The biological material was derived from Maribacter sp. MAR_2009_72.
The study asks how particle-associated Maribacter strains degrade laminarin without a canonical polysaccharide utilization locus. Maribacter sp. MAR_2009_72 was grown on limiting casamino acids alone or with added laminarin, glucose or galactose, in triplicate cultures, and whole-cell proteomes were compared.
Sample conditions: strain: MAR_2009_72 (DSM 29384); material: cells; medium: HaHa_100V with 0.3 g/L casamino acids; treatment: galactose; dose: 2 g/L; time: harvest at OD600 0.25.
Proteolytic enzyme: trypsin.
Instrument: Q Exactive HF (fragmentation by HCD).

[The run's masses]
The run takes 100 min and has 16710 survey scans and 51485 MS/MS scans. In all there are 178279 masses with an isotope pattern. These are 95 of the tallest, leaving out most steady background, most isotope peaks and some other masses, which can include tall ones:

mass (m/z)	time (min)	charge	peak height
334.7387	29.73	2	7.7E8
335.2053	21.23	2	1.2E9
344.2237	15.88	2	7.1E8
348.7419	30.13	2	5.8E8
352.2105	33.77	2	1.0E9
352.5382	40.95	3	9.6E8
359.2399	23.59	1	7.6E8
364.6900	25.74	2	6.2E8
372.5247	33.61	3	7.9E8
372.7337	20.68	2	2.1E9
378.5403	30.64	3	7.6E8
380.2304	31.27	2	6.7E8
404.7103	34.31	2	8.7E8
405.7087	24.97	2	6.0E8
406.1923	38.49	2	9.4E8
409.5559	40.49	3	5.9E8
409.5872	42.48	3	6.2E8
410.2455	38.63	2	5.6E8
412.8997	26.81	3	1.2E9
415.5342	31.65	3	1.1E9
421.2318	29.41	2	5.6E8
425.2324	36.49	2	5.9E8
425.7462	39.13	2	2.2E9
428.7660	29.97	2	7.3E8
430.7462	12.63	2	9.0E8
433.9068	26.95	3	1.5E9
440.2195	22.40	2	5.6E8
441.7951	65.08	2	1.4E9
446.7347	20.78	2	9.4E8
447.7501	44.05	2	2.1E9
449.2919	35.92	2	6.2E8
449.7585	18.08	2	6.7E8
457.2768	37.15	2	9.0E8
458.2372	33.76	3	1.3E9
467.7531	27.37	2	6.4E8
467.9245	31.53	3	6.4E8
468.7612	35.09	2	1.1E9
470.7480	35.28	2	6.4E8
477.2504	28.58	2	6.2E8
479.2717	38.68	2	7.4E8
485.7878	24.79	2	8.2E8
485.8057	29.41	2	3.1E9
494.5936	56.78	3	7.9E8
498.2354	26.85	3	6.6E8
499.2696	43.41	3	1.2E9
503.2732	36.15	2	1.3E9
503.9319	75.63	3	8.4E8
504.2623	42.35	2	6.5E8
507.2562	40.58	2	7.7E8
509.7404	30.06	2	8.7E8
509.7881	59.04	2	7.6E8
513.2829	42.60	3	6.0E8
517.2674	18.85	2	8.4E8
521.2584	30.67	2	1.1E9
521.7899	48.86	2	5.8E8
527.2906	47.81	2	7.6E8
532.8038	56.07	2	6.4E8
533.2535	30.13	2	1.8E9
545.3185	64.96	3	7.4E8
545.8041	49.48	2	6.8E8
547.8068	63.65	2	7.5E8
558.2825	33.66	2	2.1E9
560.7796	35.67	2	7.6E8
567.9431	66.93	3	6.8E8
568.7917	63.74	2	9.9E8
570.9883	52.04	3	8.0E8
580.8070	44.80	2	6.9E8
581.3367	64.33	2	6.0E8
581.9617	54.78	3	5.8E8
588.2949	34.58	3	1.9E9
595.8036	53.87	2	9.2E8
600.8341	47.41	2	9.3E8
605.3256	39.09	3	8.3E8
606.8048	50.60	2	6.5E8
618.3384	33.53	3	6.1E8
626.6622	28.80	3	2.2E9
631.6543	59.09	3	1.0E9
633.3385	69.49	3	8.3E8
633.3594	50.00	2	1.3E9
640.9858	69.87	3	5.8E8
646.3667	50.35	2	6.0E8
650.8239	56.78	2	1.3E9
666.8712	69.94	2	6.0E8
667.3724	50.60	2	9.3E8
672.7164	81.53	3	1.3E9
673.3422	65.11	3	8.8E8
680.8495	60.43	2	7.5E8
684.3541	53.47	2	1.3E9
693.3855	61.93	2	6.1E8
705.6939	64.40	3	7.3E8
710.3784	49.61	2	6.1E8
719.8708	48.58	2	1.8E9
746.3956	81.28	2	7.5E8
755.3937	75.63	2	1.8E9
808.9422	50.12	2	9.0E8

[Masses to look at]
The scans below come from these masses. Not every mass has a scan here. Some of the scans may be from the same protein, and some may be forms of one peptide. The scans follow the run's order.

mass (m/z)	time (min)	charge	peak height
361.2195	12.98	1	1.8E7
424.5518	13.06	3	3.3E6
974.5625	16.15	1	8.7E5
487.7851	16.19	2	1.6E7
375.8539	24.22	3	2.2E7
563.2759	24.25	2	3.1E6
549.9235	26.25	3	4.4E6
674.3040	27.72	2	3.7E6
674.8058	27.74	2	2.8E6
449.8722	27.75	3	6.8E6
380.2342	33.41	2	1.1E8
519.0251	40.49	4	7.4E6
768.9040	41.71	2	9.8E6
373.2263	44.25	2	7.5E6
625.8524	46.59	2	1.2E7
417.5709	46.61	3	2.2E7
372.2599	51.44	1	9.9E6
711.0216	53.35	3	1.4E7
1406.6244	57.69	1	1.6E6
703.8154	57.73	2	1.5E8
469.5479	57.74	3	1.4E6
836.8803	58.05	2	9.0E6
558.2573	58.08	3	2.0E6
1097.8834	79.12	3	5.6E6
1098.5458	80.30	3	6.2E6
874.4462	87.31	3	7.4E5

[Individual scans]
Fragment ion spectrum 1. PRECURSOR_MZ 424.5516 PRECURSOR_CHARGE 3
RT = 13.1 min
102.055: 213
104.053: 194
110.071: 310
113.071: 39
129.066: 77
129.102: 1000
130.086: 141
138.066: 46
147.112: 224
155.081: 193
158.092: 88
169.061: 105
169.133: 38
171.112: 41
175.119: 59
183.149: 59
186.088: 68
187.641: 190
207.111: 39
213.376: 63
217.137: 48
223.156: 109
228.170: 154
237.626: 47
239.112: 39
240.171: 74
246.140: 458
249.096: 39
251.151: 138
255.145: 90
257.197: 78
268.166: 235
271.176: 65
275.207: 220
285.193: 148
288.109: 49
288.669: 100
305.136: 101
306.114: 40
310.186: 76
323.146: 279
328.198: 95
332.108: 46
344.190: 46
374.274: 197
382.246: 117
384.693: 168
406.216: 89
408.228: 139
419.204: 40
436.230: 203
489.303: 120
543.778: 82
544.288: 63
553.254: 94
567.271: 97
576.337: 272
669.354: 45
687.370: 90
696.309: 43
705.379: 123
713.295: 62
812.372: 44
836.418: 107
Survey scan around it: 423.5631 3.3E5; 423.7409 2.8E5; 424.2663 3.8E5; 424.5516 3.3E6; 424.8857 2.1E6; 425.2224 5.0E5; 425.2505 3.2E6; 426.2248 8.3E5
Leading candidate: GQHIMESDVKK
Certainty: secure
Fragment annotation: 102.055 [Imm-E], 104.053 [Imm-M], 110.071 [Imm-H], 129.102 [y1-H2O], 130.086 [y1-NH3], 147.112 [y1], 158.092 [a2], 169.061 [b2-NH3], 186.088 [b2], 187.641 [y3 2+], 223.156 [int(HI-CO)], 228.170 [int(VK)], 251.151 [int(HI)], 257.197 [y2-H2O], 275.207 [y2], 288.669 [y5 2+], 305.136 [b3-H2O], 306.114 [b3-NH3], 323.146 [b3], 332.108 [int(ESD)], 344.190 [y6-H2O 2+], 374.274 [y3], 419.204 [b4-NH3], 436.230 [b4], 489.303 [y4], 543.778 [y9 2+], 567.271 [b5], 576.337 [y5], 687.370 [y6-H2O], 696.309 [b6], 705.379 [y6], 836.418 [y7]

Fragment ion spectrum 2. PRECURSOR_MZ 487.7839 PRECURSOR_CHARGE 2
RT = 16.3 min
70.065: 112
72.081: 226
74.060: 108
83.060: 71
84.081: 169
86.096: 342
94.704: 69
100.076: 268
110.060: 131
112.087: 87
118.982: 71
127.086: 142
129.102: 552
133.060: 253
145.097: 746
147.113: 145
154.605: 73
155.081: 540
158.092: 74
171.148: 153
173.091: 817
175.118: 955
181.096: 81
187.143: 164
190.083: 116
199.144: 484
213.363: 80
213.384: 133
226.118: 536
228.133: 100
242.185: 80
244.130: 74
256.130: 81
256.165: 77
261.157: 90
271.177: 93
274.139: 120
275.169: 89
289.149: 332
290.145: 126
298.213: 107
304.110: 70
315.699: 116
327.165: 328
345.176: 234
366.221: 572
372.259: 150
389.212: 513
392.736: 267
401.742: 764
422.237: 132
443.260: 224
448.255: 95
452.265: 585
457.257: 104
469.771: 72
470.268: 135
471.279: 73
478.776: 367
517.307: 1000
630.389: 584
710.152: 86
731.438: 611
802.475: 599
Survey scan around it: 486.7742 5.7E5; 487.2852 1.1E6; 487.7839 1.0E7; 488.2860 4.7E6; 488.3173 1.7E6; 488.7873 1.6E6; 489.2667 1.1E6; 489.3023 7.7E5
Leading candidate: ATATIKVDR
Certainty: probable
Runners-up: ATATLKVDR - outside chance
Protein: Lipid-binding protein (CJ263_14265, A0A223V795, Maribacter cobaltidurans)
Fragment annotation (best match): 72.081 [Imm-V], 74.060 [Imm-T], 84.081 [Imm-K-NH3], 86.096 [Imm-L/I], 112.087 [Imm-R-NH3], 145.097 [a2], 155.081 [b2-H2O], 158.092 [y1-NH3], 173.091 [b2], 175.118 [y1], 226.118 [b3-H2O], 242.185 [int(IK)], 244.130 [b3], 256.130 [int(TAT-H2O)], 274.139 [int(TAT)], 290.145 [y2], 315.699 [y5 2+], 327.165 [b4-H2O], 345.176 [b4], 366.221 [y6 2+], 389.212 [y3], 392.736 [y7-H2O 2+], 401.742 [y7 2+], 443.260 [y8-H2O 2+], 452.265 [y8 2+], 478.776 [precursor-H2O 2+], 517.307 [y4], 630.389 [y5], 731.438 [y6], 802.475 [y7]

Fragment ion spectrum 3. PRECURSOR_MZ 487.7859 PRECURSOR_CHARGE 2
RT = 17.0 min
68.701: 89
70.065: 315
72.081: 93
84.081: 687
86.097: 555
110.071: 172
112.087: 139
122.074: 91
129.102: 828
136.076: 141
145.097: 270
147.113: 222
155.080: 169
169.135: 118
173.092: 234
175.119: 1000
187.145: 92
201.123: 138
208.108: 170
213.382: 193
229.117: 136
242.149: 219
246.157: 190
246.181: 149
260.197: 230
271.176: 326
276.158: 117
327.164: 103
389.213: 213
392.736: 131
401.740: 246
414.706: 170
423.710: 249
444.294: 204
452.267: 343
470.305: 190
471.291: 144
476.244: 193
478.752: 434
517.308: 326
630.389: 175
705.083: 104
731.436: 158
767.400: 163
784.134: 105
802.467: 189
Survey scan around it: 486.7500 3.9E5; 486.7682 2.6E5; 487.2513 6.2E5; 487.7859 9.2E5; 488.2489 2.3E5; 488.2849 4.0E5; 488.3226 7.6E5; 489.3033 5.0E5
Same precursor as scan 2. Recurring here: scan 2's y1, y3, y4, y5, y6, y7, y7 2+ and y8 2+.
Leading candidate: ATATIKVDR
Certainty: probable
Runners-up: ATATLKVDR - outside chance
Protein: Lipid-binding protein (CJ263_14265, A0A223V795, Maribacter cobaltidurans)
Fragment annotation (best match): 72.081 [Imm-V], 84.081 [Imm-K-NH3], 86.097 [Imm-L/I], 112.087 [Imm-R-NH3], 145.097 [a2], 155.080 [b2-H2O], 173.092 [b2], 175.119 [y1], 327.164 [b4-H2O], 389.213 [y3], 392.736 [y7-H2O 2+], 401.740 [y7 2+], 452.267 [y8 2+], 517.308 [y4], 630.389 [y5], 731.436 [y6], 802.467 [y7]

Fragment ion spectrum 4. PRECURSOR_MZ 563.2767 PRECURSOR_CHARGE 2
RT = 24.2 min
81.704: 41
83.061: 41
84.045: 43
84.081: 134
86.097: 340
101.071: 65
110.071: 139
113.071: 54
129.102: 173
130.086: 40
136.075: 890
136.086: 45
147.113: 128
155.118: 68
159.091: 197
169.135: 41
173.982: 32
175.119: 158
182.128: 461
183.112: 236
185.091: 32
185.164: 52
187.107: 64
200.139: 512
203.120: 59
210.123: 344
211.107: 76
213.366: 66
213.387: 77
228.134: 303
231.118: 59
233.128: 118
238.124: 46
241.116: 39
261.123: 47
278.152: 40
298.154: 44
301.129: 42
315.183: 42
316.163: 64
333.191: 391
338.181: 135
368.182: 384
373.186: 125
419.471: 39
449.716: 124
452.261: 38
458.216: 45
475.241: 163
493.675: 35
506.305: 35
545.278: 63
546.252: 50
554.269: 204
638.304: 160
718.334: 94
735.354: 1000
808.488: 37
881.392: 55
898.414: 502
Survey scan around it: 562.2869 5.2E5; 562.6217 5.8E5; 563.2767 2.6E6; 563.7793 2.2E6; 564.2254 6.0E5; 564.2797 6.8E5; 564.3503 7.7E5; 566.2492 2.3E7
Leading candidate: QVYPYHYR
Certainty: secure
Protein: L-ascorbate metabolism protein UlaG, beta-lactamase superfamily (SAMN05192545_1884, A0ABY0UHQ8, Maribacter dokdonensis)
Fragment annotation: 84.045 [Imm-Q-NH3], 101.071 [a1], 110.071 [Imm-H], 136.075 [Imm-Y], 175.119 [y1], 200.139 [a2], 210.123 [b2-H2O], 211.107 [b2-NH3], 228.134 [b2], 233.128 [int(YP-CO)], 261.123 [int(YP)], 301.129 [int(YH)], 338.181 [y2], 368.182 [y5 2+], 373.186 [b3-H2O], 449.716 [y6 2+], 458.216 [y3-NH3], 475.241 [y3], 554.269 [precursor-H2O 2+], 638.304 [y4], 718.334 [y5-NH3], 735.354 [y5], 881.392 [y6-NH3], 898.414 [y6]

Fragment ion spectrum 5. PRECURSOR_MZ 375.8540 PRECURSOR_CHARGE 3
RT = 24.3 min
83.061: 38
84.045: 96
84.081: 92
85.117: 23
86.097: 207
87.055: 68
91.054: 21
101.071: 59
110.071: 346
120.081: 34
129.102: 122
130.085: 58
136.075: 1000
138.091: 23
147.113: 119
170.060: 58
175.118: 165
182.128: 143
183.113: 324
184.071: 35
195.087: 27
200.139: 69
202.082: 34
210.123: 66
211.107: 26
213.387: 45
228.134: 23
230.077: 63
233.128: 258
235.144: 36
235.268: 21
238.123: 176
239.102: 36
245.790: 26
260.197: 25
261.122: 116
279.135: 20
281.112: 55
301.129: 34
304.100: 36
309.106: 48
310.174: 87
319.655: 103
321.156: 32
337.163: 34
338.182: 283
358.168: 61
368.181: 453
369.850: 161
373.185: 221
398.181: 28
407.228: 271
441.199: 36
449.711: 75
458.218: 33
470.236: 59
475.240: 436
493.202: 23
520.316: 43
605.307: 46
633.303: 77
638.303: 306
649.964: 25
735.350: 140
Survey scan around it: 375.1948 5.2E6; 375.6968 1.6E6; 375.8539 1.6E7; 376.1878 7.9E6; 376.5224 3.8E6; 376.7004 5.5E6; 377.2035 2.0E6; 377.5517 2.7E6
Same neutral mass as scan 4, at another charge and at about the same time. The peaks in common include scan 4's b2, y1, y2, y3, y4, y5, y5 2+ and y6 2+.
Leading candidate: QVYPYHYR
Certainty: secure
Protein: L-ascorbate metabolism protein UlaG, beta-lactamase superfamily (SAMN05192545_1884, A0ABY0UHQ8, Maribacter dokdonensis)
Fragment annotation: 84.045 [Imm-Q-NH3], 101.071 [a1], 110.071 [Imm-H], 136.075 [Imm-Y], 175.118 [y1], 200.139 [a2], 210.123 [b2-H2O], 211.107 [b2-NH3], 228.134 [b2], 233.128 [int(YP-CO)], 238.123 [y3 2+], 245.790 [y5 3+], 261.122 [int(YP)], 301.129 [int(YH)], 319.655 [y4 2+], 321.156 [y2-NH3], 338.182 [y2], 368.181 [y5 2+], 369.850 [precursor-H2O 3+], 373.185 [b3-H2O], 398.181 [int(PYH)], 441.199 [y6-NH3 2+], 449.711 [y6 2+], 458.218 [y3-NH3], 470.236 [b4-H2O], 475.240 [y3], 633.303 [b5-H2O], 638.303 [y4], 735.350 [y5]

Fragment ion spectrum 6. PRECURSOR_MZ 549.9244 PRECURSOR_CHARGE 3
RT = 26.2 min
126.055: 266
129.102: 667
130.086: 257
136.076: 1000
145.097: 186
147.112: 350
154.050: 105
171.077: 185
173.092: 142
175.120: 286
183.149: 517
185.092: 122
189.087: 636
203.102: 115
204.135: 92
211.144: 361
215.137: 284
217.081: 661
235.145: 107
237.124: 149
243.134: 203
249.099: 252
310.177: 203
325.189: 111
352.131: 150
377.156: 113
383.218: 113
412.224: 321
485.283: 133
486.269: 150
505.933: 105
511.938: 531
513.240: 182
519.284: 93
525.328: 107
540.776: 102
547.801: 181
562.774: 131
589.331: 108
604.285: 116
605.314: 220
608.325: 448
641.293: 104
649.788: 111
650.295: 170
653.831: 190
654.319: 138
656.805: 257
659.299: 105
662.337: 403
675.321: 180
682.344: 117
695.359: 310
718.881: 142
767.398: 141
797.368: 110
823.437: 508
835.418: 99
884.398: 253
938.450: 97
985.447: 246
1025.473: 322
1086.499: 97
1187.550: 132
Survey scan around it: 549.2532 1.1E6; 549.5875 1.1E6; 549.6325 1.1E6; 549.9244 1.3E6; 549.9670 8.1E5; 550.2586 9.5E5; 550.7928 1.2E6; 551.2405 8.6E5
Leading candidate: ATYGMVSDQSPQAHR
Certainty: secure
Protein: KDO2-lipid IV(A) lauroyltransferase (SAMN05192545_1228, A0ABY0UAL6, Maribacter dokdonensis)
Fragment annotation: 136.076 [Imm-Y], 145.097 [a2], 173.092 [b2], 175.120 [y1], 352.131 [int(YGM)], 383.218 [y3], 513.240 [y9 2+], 562.774 [y10 2+], 608.325 [y5], 656.805 [y12 2+], 695.359 [y6], 938.450 [y8], 1025.473 [y9]

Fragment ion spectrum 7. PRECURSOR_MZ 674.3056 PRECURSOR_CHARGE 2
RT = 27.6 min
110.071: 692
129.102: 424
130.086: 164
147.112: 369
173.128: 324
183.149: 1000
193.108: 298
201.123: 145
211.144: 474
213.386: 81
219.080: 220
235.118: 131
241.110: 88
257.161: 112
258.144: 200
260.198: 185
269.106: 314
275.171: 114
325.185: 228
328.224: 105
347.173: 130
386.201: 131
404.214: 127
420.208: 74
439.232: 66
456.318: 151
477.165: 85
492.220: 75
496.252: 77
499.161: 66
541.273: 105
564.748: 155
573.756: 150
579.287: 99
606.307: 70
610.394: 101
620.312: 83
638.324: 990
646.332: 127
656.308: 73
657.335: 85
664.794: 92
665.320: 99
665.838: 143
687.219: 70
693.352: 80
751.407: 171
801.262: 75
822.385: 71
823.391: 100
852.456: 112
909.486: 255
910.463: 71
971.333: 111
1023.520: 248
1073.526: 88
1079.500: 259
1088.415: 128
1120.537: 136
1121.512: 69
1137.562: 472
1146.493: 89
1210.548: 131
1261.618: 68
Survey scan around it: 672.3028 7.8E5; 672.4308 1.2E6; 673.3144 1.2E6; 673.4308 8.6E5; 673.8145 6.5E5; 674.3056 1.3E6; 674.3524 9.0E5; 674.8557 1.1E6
Leading candidate: HMDDMGNSTVIK
Certainty: secure
Fragment annotation: 110.071 [Imm-H], 129.102 [y1-H2O], 130.086 [y1-NH3], 147.112 [y1], 241.110 [a2], 260.198 [y2], 269.106 [b2], 499.161 [b4], 687.219 [b6], 801.262 [b7], 971.333 [b9-H2O], 1079.500 [y10], 1088.415 [b10], 1210.548 [y11]

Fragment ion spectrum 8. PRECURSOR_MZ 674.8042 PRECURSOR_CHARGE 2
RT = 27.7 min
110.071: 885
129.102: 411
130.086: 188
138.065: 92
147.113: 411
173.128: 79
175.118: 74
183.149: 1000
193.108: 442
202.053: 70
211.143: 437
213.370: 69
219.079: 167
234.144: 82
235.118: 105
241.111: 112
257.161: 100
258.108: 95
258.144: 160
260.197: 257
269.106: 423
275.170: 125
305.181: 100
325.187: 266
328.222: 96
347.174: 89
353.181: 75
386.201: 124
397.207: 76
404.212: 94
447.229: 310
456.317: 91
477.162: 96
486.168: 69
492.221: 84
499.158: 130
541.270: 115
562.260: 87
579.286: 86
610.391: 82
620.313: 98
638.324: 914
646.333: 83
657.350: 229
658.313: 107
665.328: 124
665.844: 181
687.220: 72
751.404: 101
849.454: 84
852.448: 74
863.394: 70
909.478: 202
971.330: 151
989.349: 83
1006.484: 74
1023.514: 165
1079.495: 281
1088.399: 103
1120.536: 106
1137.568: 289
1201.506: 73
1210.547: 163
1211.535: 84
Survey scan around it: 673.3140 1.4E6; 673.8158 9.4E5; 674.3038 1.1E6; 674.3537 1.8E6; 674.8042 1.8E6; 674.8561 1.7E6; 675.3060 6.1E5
Leading candidate: HMDDMGNSTVIK isolated at M+1
Certainty: secure
Fragment annotation: 110.071 [Imm-H], 129.102 [y1-H2O], 130.086 [y1-NH3], 147.113 [y1], 241.111 [a2], 260.197 [y2], 269.106 [b2], 486.168 [b9-H2O 2+], 499.158 [b4], 687.220 [b6], 849.454 [y8], 971.330 [b9-H2O], 989.349 [b9], 1079.495 [y10], 1088.399 [b10], 1201.506 [b11], 1210.547 [y11]

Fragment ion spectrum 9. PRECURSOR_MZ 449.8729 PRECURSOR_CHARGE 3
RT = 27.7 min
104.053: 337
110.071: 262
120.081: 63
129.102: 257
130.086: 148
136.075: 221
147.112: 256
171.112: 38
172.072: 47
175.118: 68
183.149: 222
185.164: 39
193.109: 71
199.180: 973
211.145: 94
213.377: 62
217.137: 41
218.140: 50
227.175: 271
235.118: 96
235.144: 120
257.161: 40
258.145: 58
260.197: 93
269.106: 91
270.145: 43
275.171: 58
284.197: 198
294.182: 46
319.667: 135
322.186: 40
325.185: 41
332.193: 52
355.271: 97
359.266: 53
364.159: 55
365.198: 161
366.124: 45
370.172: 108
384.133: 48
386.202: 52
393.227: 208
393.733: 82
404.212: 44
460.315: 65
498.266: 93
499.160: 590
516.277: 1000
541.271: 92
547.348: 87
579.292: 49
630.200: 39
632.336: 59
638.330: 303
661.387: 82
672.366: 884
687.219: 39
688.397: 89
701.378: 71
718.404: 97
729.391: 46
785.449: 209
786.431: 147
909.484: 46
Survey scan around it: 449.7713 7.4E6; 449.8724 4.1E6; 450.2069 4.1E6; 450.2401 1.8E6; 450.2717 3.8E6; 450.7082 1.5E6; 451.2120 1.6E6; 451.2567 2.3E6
The same neutral mass as scan 7, at another charge and at about the same time. The peaks in common include scan 7's b2, b4, b6, y1 and y2.
Leading candidate: HMDDMGNSTVIK
Certainty: secure
Fragment annotation: 104.053 [Imm-M], 110.071 [Imm-H], 129.102 [y1-H2O], 130.086 [y1-NH3], 147.112 [y1], 260.197 [y2], 269.106 [b2], 359.266 [y3], 366.124 [b3-H2O], 384.133 [b3], 460.315 [y4], 499.160 [b4], 547.348 [y5], 630.200 [b5], 661.387 [y6], 687.219 [b6], 701.378 [y7-NH3], 718.404 [y7]

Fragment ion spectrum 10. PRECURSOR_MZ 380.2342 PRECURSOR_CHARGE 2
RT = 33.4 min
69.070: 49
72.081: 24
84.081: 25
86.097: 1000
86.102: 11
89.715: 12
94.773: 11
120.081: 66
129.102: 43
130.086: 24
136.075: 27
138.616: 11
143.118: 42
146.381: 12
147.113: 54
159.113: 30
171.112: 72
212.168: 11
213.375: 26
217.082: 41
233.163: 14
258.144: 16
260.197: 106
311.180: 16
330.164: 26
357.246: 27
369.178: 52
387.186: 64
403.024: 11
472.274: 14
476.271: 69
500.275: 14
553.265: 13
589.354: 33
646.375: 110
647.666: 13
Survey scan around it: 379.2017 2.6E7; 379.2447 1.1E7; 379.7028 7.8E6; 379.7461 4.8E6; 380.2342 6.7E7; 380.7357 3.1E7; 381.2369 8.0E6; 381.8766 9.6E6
Leading candidate: none found

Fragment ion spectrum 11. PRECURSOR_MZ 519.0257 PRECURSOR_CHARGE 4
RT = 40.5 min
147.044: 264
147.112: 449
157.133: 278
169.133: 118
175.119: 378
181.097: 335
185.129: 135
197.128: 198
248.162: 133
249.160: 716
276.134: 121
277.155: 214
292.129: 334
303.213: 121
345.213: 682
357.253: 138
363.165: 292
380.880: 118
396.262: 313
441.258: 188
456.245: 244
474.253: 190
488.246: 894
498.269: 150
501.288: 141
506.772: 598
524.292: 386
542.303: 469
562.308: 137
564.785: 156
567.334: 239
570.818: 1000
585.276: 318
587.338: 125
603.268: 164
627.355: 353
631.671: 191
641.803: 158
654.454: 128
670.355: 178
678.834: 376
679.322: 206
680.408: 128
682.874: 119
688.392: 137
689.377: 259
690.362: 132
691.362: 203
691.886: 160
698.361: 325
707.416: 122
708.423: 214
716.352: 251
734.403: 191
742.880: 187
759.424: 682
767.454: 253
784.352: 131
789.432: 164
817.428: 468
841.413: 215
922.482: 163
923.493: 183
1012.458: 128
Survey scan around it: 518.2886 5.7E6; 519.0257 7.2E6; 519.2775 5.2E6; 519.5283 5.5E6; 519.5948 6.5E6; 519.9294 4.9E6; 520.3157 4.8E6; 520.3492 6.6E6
Leading candidate: YQAIIKPMHEQFIEPTK
Certainty: secure
Fragment annotation: 147.112 [y1], 248.162 [y2], 292.129 [b2], 345.213 [y3], 363.165 [b3], 456.245 [y4-H2O], 474.253 [y4], 564.785 [y9 2+], 587.338 [y5], 678.834 [y11 2+], 734.403 [y6], 742.880 [y12 2+]

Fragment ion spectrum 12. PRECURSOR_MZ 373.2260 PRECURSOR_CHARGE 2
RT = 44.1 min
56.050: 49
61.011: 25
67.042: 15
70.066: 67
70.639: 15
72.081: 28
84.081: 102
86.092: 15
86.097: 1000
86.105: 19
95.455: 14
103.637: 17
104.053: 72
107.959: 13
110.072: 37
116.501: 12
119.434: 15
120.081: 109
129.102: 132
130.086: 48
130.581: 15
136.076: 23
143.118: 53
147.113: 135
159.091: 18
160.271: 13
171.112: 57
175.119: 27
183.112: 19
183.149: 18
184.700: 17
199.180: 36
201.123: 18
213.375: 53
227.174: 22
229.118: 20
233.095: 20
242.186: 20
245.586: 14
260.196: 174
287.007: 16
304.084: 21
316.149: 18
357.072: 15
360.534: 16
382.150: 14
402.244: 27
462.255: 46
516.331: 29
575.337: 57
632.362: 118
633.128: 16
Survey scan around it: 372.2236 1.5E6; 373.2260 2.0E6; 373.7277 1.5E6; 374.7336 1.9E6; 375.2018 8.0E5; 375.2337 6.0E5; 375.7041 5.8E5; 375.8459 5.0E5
Leading candidate: LGLSDLK
Certainty: probable
Fragment annotation: 84.081 [Imm-K-NH3], 86.097 [Imm-L/I], 129.102 [y1-H2O], 130.086 [y1-NH3], 143.118 [a2], 147.113 [y1], 171.112 [b2], 183.112 [int(LS-H2O)], 201.123 [int(LS)], 229.118 [int(DL)], 242.186 [y2-H2O], 260.196 [y2], 316.149 [int(LSD)], 462.255 [y4], 575.337 [y5], 632.362 [y6]

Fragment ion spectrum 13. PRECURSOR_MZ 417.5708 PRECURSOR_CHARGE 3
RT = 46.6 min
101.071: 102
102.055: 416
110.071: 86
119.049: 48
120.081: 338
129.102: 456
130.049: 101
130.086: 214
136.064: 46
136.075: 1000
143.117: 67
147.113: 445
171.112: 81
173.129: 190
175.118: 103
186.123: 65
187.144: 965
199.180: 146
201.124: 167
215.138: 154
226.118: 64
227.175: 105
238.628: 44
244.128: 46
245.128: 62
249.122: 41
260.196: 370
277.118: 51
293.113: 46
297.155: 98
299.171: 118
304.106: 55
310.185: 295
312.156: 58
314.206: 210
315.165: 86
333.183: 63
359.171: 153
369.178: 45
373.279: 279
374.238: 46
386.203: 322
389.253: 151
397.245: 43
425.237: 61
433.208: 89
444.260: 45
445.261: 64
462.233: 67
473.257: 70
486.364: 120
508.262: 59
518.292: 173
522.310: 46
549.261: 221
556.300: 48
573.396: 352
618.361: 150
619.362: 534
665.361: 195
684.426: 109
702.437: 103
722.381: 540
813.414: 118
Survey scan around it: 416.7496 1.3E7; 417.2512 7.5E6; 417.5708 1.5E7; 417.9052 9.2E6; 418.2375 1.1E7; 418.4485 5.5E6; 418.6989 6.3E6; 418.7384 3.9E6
Leading candidate: DKAAYESLLIK
Certainty: secure
Fragment annotation: 102.055 [Imm-E], 129.102 [y1-H2O], 130.086 [y1-NH3], 136.075 [Imm-Y], 147.113 [y1], 173.129 [int(SL-CO)], 187.144 [y3 2+], 199.180 [int(LL-CO)], 201.124 [int(SL)], 226.118 [b2-H2O], 227.175 [int(LL)], 244.128 [b2], 260.196 [y2], 293.113 [int(YE)], 297.155 [b3-H2O], 314.206 [int(SLL)], 315.165 [b3], 369.178 [b4-NH3], 373.279 [y3], 386.203 [b4], 486.364 [y4], 549.261 [b5], 573.396 [y5], 684.426 [y6-H2O], 702.437 [y6]

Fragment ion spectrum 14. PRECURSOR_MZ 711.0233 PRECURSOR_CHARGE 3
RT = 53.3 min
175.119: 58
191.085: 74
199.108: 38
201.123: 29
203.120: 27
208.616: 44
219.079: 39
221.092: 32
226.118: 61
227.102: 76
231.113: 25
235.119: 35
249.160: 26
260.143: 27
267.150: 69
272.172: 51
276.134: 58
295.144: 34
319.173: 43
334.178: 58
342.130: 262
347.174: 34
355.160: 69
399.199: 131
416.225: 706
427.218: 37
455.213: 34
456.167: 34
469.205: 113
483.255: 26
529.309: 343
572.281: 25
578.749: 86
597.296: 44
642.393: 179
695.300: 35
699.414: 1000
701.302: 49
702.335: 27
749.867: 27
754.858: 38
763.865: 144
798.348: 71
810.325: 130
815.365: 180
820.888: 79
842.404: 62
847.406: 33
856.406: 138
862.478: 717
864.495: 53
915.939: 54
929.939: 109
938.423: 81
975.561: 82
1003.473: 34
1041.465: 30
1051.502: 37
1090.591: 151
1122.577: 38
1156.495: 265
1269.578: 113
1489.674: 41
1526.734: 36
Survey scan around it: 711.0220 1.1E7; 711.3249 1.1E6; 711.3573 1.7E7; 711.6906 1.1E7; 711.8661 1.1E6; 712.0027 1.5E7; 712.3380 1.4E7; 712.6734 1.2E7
Leading candidate: SMKPQENPEDIYGILPGSR
Certainty: secure
Fragment annotation: 175.119 [y1], 191.085 [a2], 199.108 [int(PE-CO)], 208.616 [y4 2+], 219.079 [b2], 221.092 [int(YG)], 226.118 [int(PQ)], 227.102 [int(PE)], 260.143 [int(MK)], 319.173 [y3], 334.178 [int(IYG)], 342.130 [int(PED)], 347.174 [b3], 355.160 [int(PQE)], 399.199 [y4-NH3], 416.225 [y4], 455.213 [int(PEDI)], 469.205 [int(PQEN)], 483.255 [int(KPQE)], 529.309 [y5], 572.281 [b5], 578.749 [b10 2+], 642.393 [y6], 695.300 [int(PQENPE)], 699.414 [y7], 798.348 [b7-NH3], 815.365 [b7], 862.478 [y8], 975.561 [y9], 1041.465 [b9], 1090.591 [y10], 1156.495 [b10], 1269.578 [b11], 1489.674 [b13]

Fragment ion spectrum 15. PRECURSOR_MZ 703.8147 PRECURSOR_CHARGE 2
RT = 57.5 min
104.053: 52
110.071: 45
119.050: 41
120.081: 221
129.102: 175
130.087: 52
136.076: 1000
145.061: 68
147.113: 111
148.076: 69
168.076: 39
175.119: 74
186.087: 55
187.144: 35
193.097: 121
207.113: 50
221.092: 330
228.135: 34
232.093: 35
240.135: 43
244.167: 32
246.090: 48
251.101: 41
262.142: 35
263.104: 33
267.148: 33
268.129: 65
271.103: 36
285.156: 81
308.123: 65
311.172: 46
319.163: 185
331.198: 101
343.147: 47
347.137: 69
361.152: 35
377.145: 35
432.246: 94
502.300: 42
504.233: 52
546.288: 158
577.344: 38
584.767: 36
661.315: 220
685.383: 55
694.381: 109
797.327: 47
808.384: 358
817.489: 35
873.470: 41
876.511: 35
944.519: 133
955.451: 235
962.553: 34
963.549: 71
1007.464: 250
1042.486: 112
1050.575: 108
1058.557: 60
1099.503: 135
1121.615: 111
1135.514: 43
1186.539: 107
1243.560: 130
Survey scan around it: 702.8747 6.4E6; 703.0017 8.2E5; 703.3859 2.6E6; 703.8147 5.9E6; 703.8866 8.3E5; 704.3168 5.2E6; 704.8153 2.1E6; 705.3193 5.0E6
Leading candidate: YGSGSFFDNLGDK
Certainty: secure
Protein: Lipid-binding protein (CJ263_14265, A0A223V795, Maribacter cobaltidurans)
Fragment annotation: 120.081 [Imm-F], 129.102 [y1-H2O], 130.087 [y1-NH3], 136.076 [Imm-Y], 145.061 [int(GS)], 147.113 [y1], 193.097 [a2], 221.092 [b2], 228.135 [int(NL)], 232.093 [int(SGS)], 262.142 [y2], 263.104 [int(FD)], 285.156 [int(NLG)], 308.123 [b3], 319.163 [y3], 347.137 [b4-H2O], 377.145 [int(FDN)], 432.246 [y4], 546.288 [y5], 584.767 [y11-H2O 2+], 661.315 [y6], 808.384 [y7], 955.451 [y8], 1042.486 [y9], 1099.503 [y10], 1186.539 [y11], 1243.560 [y12]

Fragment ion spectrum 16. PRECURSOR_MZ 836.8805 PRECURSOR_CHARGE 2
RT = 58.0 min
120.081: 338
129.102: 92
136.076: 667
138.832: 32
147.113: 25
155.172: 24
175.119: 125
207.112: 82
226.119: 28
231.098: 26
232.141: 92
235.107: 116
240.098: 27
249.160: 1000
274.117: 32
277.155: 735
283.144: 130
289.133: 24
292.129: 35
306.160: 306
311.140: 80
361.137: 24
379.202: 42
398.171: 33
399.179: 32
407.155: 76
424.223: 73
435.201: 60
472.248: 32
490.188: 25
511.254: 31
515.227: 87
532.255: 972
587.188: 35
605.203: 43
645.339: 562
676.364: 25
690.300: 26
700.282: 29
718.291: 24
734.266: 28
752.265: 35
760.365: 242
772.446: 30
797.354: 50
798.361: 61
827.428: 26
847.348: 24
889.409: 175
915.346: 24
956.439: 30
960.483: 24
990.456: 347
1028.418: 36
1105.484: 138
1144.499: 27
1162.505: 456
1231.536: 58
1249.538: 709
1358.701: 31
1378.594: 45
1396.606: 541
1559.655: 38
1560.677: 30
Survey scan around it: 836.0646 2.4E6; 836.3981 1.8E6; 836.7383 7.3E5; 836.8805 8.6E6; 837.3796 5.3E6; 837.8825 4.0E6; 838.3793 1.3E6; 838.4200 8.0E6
Leading candidate: IYFSGDTEDIPEMR
Certainty: secure
Protein: L-ascorbate metabolism protein UlaG, beta-lactamase superfamily (SAMN05192545_1884, A0ABY0UHQ8, Maribacter dokdonensis)
Fragment annotation: 120.081 [Imm-F], 136.076 [Imm-Y], 175.119 [y1], 207.112 [int(FS-CO)], 231.098 [int(TE)], 235.107 [int(FS)], 249.160 [a2], 274.117 [int(FSG-H2O)], 277.155 [b2], 283.144 [int(YF-CO)], 289.133 [y2-NH3], 292.129 [int(FSG)], 306.160 [y2], 311.140 [int(YF)], 361.137 [int(SGDT)], 398.171 [int(YFS)], 407.155 [int(FSGD)], 424.223 [b3], 435.201 [y3], 511.254 [b4], 515.227 [y4-NH3], 532.255 [y4], 645.339 [y5], 690.300 [y12-NH3 2+], 760.365 [y6], 889.409 [y7], 990.456 [y8], 1028.418 [b9], 1105.484 [y9], 1144.499 [y10-H2O], 1162.505 [y10], 1231.536 [y11-H2O], 1249.538 [y11], 1378.594 [y12-H2O], 1396.606 [y12]

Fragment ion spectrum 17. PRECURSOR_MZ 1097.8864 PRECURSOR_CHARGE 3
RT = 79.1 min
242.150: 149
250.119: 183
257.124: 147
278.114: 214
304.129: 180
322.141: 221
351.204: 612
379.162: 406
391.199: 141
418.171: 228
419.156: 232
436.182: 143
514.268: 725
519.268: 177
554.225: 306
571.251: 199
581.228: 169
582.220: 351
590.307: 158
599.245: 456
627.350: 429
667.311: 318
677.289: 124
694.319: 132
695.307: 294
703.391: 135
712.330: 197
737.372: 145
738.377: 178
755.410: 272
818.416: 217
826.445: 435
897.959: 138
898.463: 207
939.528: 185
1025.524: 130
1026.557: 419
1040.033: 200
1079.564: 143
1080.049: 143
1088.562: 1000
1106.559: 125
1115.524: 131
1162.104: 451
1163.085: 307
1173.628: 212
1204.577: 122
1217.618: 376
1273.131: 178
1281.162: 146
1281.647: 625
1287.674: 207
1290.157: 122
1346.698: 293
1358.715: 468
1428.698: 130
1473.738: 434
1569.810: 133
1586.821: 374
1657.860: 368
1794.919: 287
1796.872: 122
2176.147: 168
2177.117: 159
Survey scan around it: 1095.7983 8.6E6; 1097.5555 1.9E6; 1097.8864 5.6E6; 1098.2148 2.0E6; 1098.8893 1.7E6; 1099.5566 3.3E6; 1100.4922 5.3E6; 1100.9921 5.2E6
Leading candidate: GYTNYIQQFPNGLHALDANFSLAQLYFGK isolated at M+1
Certainty: secure
Fragment annotation: 242.150 [int(IQ)], 250.119 [int(NY-CO)], 257.124 [int(QQ)], 278.114 [int(NY)], 304.129 [b3-H2O], 322.141 [b3], 351.204 [y3], 379.162 [int(YTN)], 391.199 [int(NYI)], 418.171 [b4-H2O], 419.156 [b4-NH3], 436.182 [b4], 514.268 [y4], 519.268 [int(PNGLH)], 571.251 [a5], 582.220 [b5-NH3], 590.307 [int(PNGLHA)], 599.245 [b5], 627.350 [y5], 694.319 [b6-H2O], 695.307 [b6-NH3], 712.330 [b6], 737.372 [y13 2+], 738.377 [y6-NH3], 755.410 [y6], 826.445 [y7], 897.959 [y16 2+], 898.463 [y16 2+ iso1], 939.528 [y8], 1026.557 [y9], 1040.033 [y19 2+], 1079.564 [y20-H2O 2+], 1080.049 [y20-NH3 2+], 1088.562 [y20 2+], 1115.524 [b9], 1162.104 [y21 2+], 1173.628 [y10], 1217.618 [y22-NH3 2+], 1281.162 [y23-H2O 2+], 1281.647 [y23-NH3 2+], 1287.674 [y11], 1290.157 [y23 2+], 1346.698 [y24 2+], 1358.715 [y12], 1473.738 [y13], 1569.810 [y14-NH3], 1586.821 [y14], 1657.860 [y15], 1794.919 [y16]

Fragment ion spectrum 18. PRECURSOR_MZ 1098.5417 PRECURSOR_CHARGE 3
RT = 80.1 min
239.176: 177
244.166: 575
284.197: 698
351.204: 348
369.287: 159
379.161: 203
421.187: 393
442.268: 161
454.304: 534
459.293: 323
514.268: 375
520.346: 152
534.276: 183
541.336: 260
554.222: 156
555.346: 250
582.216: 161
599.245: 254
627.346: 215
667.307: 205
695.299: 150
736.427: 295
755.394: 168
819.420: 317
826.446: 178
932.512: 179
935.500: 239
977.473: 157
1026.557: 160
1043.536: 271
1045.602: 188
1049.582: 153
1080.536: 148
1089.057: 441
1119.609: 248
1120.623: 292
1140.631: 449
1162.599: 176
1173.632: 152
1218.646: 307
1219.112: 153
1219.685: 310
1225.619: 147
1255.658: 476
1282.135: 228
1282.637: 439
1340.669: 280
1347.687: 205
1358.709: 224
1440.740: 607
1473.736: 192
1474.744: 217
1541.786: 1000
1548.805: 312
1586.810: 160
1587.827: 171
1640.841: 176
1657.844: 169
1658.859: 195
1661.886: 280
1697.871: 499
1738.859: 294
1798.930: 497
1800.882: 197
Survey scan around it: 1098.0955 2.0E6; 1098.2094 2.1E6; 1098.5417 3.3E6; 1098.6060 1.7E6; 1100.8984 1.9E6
Leading candidate: GYTNYIQQFPN[+0.9840]GLHALDANFSLAQLYFGK isolated at M+2
Certainty: probable
Fragment annotation: 351.204 [y3], 379.161 [int(YTN)], 514.268 [y4], 582.216 [b5-NH3], 599.245 [b5], 627.346 [y5], 695.299 [b6-NH3], 755.394 [y6], 826.446 [y7], 1026.557 [y9], 1080.536 [y20-NH3 2+], 1089.057 [y20 2+], 1162.599 [y21 2+], 1173.632 [y10], 1282.135 [y23-NH3 2+], 1282.637 [y23-NH3 2+ iso1], 1358.709 [y12], 1473.736 [y13], 1474.744 [y13 iso1], 1586.810 [y14], 1640.841 [y15-NH3], 1657.844 [y15], 1658.859 [y15 iso1], 1800.882 [b16-H2O]

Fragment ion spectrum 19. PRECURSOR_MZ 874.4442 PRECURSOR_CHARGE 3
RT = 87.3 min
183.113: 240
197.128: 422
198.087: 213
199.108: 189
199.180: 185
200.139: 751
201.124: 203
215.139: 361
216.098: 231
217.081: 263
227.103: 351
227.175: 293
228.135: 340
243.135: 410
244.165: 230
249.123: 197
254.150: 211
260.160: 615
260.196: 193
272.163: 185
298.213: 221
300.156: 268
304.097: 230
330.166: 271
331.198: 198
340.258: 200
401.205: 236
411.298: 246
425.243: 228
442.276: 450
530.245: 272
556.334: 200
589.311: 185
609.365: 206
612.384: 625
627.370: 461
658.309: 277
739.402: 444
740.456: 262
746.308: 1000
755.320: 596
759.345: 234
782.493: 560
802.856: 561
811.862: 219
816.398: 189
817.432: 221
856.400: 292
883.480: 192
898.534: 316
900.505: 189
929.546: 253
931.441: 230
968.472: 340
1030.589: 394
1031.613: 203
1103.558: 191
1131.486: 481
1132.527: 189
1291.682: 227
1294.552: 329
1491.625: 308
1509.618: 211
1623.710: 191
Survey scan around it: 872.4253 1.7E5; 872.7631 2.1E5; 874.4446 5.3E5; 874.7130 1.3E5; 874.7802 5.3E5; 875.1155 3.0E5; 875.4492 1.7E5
Leading candidate: TGLEEQTDEQYNTLLSEILLAIQ
Certainty: probable
Fragment annotation: 243.135 [y2-NH3], 244.165 [a3], 254.150 [b3-H2O], 260.160 [y2], 272.163 [b3], 298.213 [int(LLA)], 300.156 [int(GLE)], 330.166 [int(LSE)], 331.198 [y3], 340.258 [int(ILL)], 401.205 [b4], 411.298 [int(ILLA)], 530.245 [b5], 658.309 [b6], 759.345 [b7], 1131.486 [b10], 1294.552 [b11], 1491.625 [b13-H2O], 1509.618 [b13]

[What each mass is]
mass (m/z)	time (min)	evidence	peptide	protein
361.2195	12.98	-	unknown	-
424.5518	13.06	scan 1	GQHIMESDVKK	-
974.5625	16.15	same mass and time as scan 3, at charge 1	ATATIKVDR	Lipid-binding protein (A0A223V795)
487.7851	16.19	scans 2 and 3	ATATIKVDR	Lipid-binding protein (A0A223V795)
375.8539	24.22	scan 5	QVYPYHYR	L-ascorbate metabolism protein UlaG, beta-lactamase superfamily (A0ABY0UHQ8)
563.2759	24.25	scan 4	QVYPYHYR	L-ascorbate metabolism protein UlaG, beta-lactamase superfamily (A0ABY0UHQ8)
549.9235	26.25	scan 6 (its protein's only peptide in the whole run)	ATYGMVSDQSPQAHR	KDO2-lipid IV(A) lauroyltransferase (A0ABY0UAL6) (rests on one peptide)
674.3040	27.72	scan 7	HMDDMGNSTVIK	-
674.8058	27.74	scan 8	HMDDMGNSTVIK isolated at M+1	-
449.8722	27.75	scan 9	HMDDMGNSTVIK	-
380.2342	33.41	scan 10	unknown	-
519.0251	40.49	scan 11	YQAIIKPMHEQFIEPTK	-
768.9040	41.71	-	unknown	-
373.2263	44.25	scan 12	LGLSDLK	-
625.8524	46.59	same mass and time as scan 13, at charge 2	DKAAYESLLIK	-
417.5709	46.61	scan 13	DKAAYESLLIK	-
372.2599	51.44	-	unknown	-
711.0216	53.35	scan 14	SMKPQENPEDIYGILPGSR	-
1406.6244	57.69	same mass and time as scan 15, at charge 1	YGSGSFFDNLGDK	Lipid-binding protein (A0A223V795)
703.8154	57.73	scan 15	YGSGSFFDNLGDK	Lipid-binding protein (A0A223V795)
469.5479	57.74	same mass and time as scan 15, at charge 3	YGSGSFFDNLGDK	Lipid-binding protein (A0A223V795)
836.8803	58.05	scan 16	IYFSGDTEDIPEMR	L-ascorbate metabolism protein UlaG, beta-lactamase superfamily (A0ABY0UHQ8)
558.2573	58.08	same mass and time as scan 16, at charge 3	IYFSGDTEDIPEMR	L-ascorbate metabolism protein UlaG, beta-lactamase superfamily (A0ABY0UHQ8)
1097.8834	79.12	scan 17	GYTNYIQQFPNGLHALDANFSLAQLYFGK isolated at M+1	-
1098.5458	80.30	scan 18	GYTNYIQQFPN[+0.9840]GLHALDANFSLAQLYFGK isolated at M+2	-
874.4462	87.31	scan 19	TGLEEQTDEQYNTLLSEILLAIQ	-

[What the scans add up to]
- Scans 2, 3 and 15: 2 peptides of Lipid-binding protein (CJ263_14265, A0A223V795, Maribacter cobaltidurans). These scans cover residues 152-160 and 167-179 of its 193 residues.
- Scans 4, 5 and 16: 2 peptides of L-ascorbate metabolism protein UlaG, beta-lactamase superfamily (SAMN05192545_1884, A0ABY0UHQ8, Maribacter dokdonensis). These scans cover residues 180-193 and 227-234 of its 269 residues.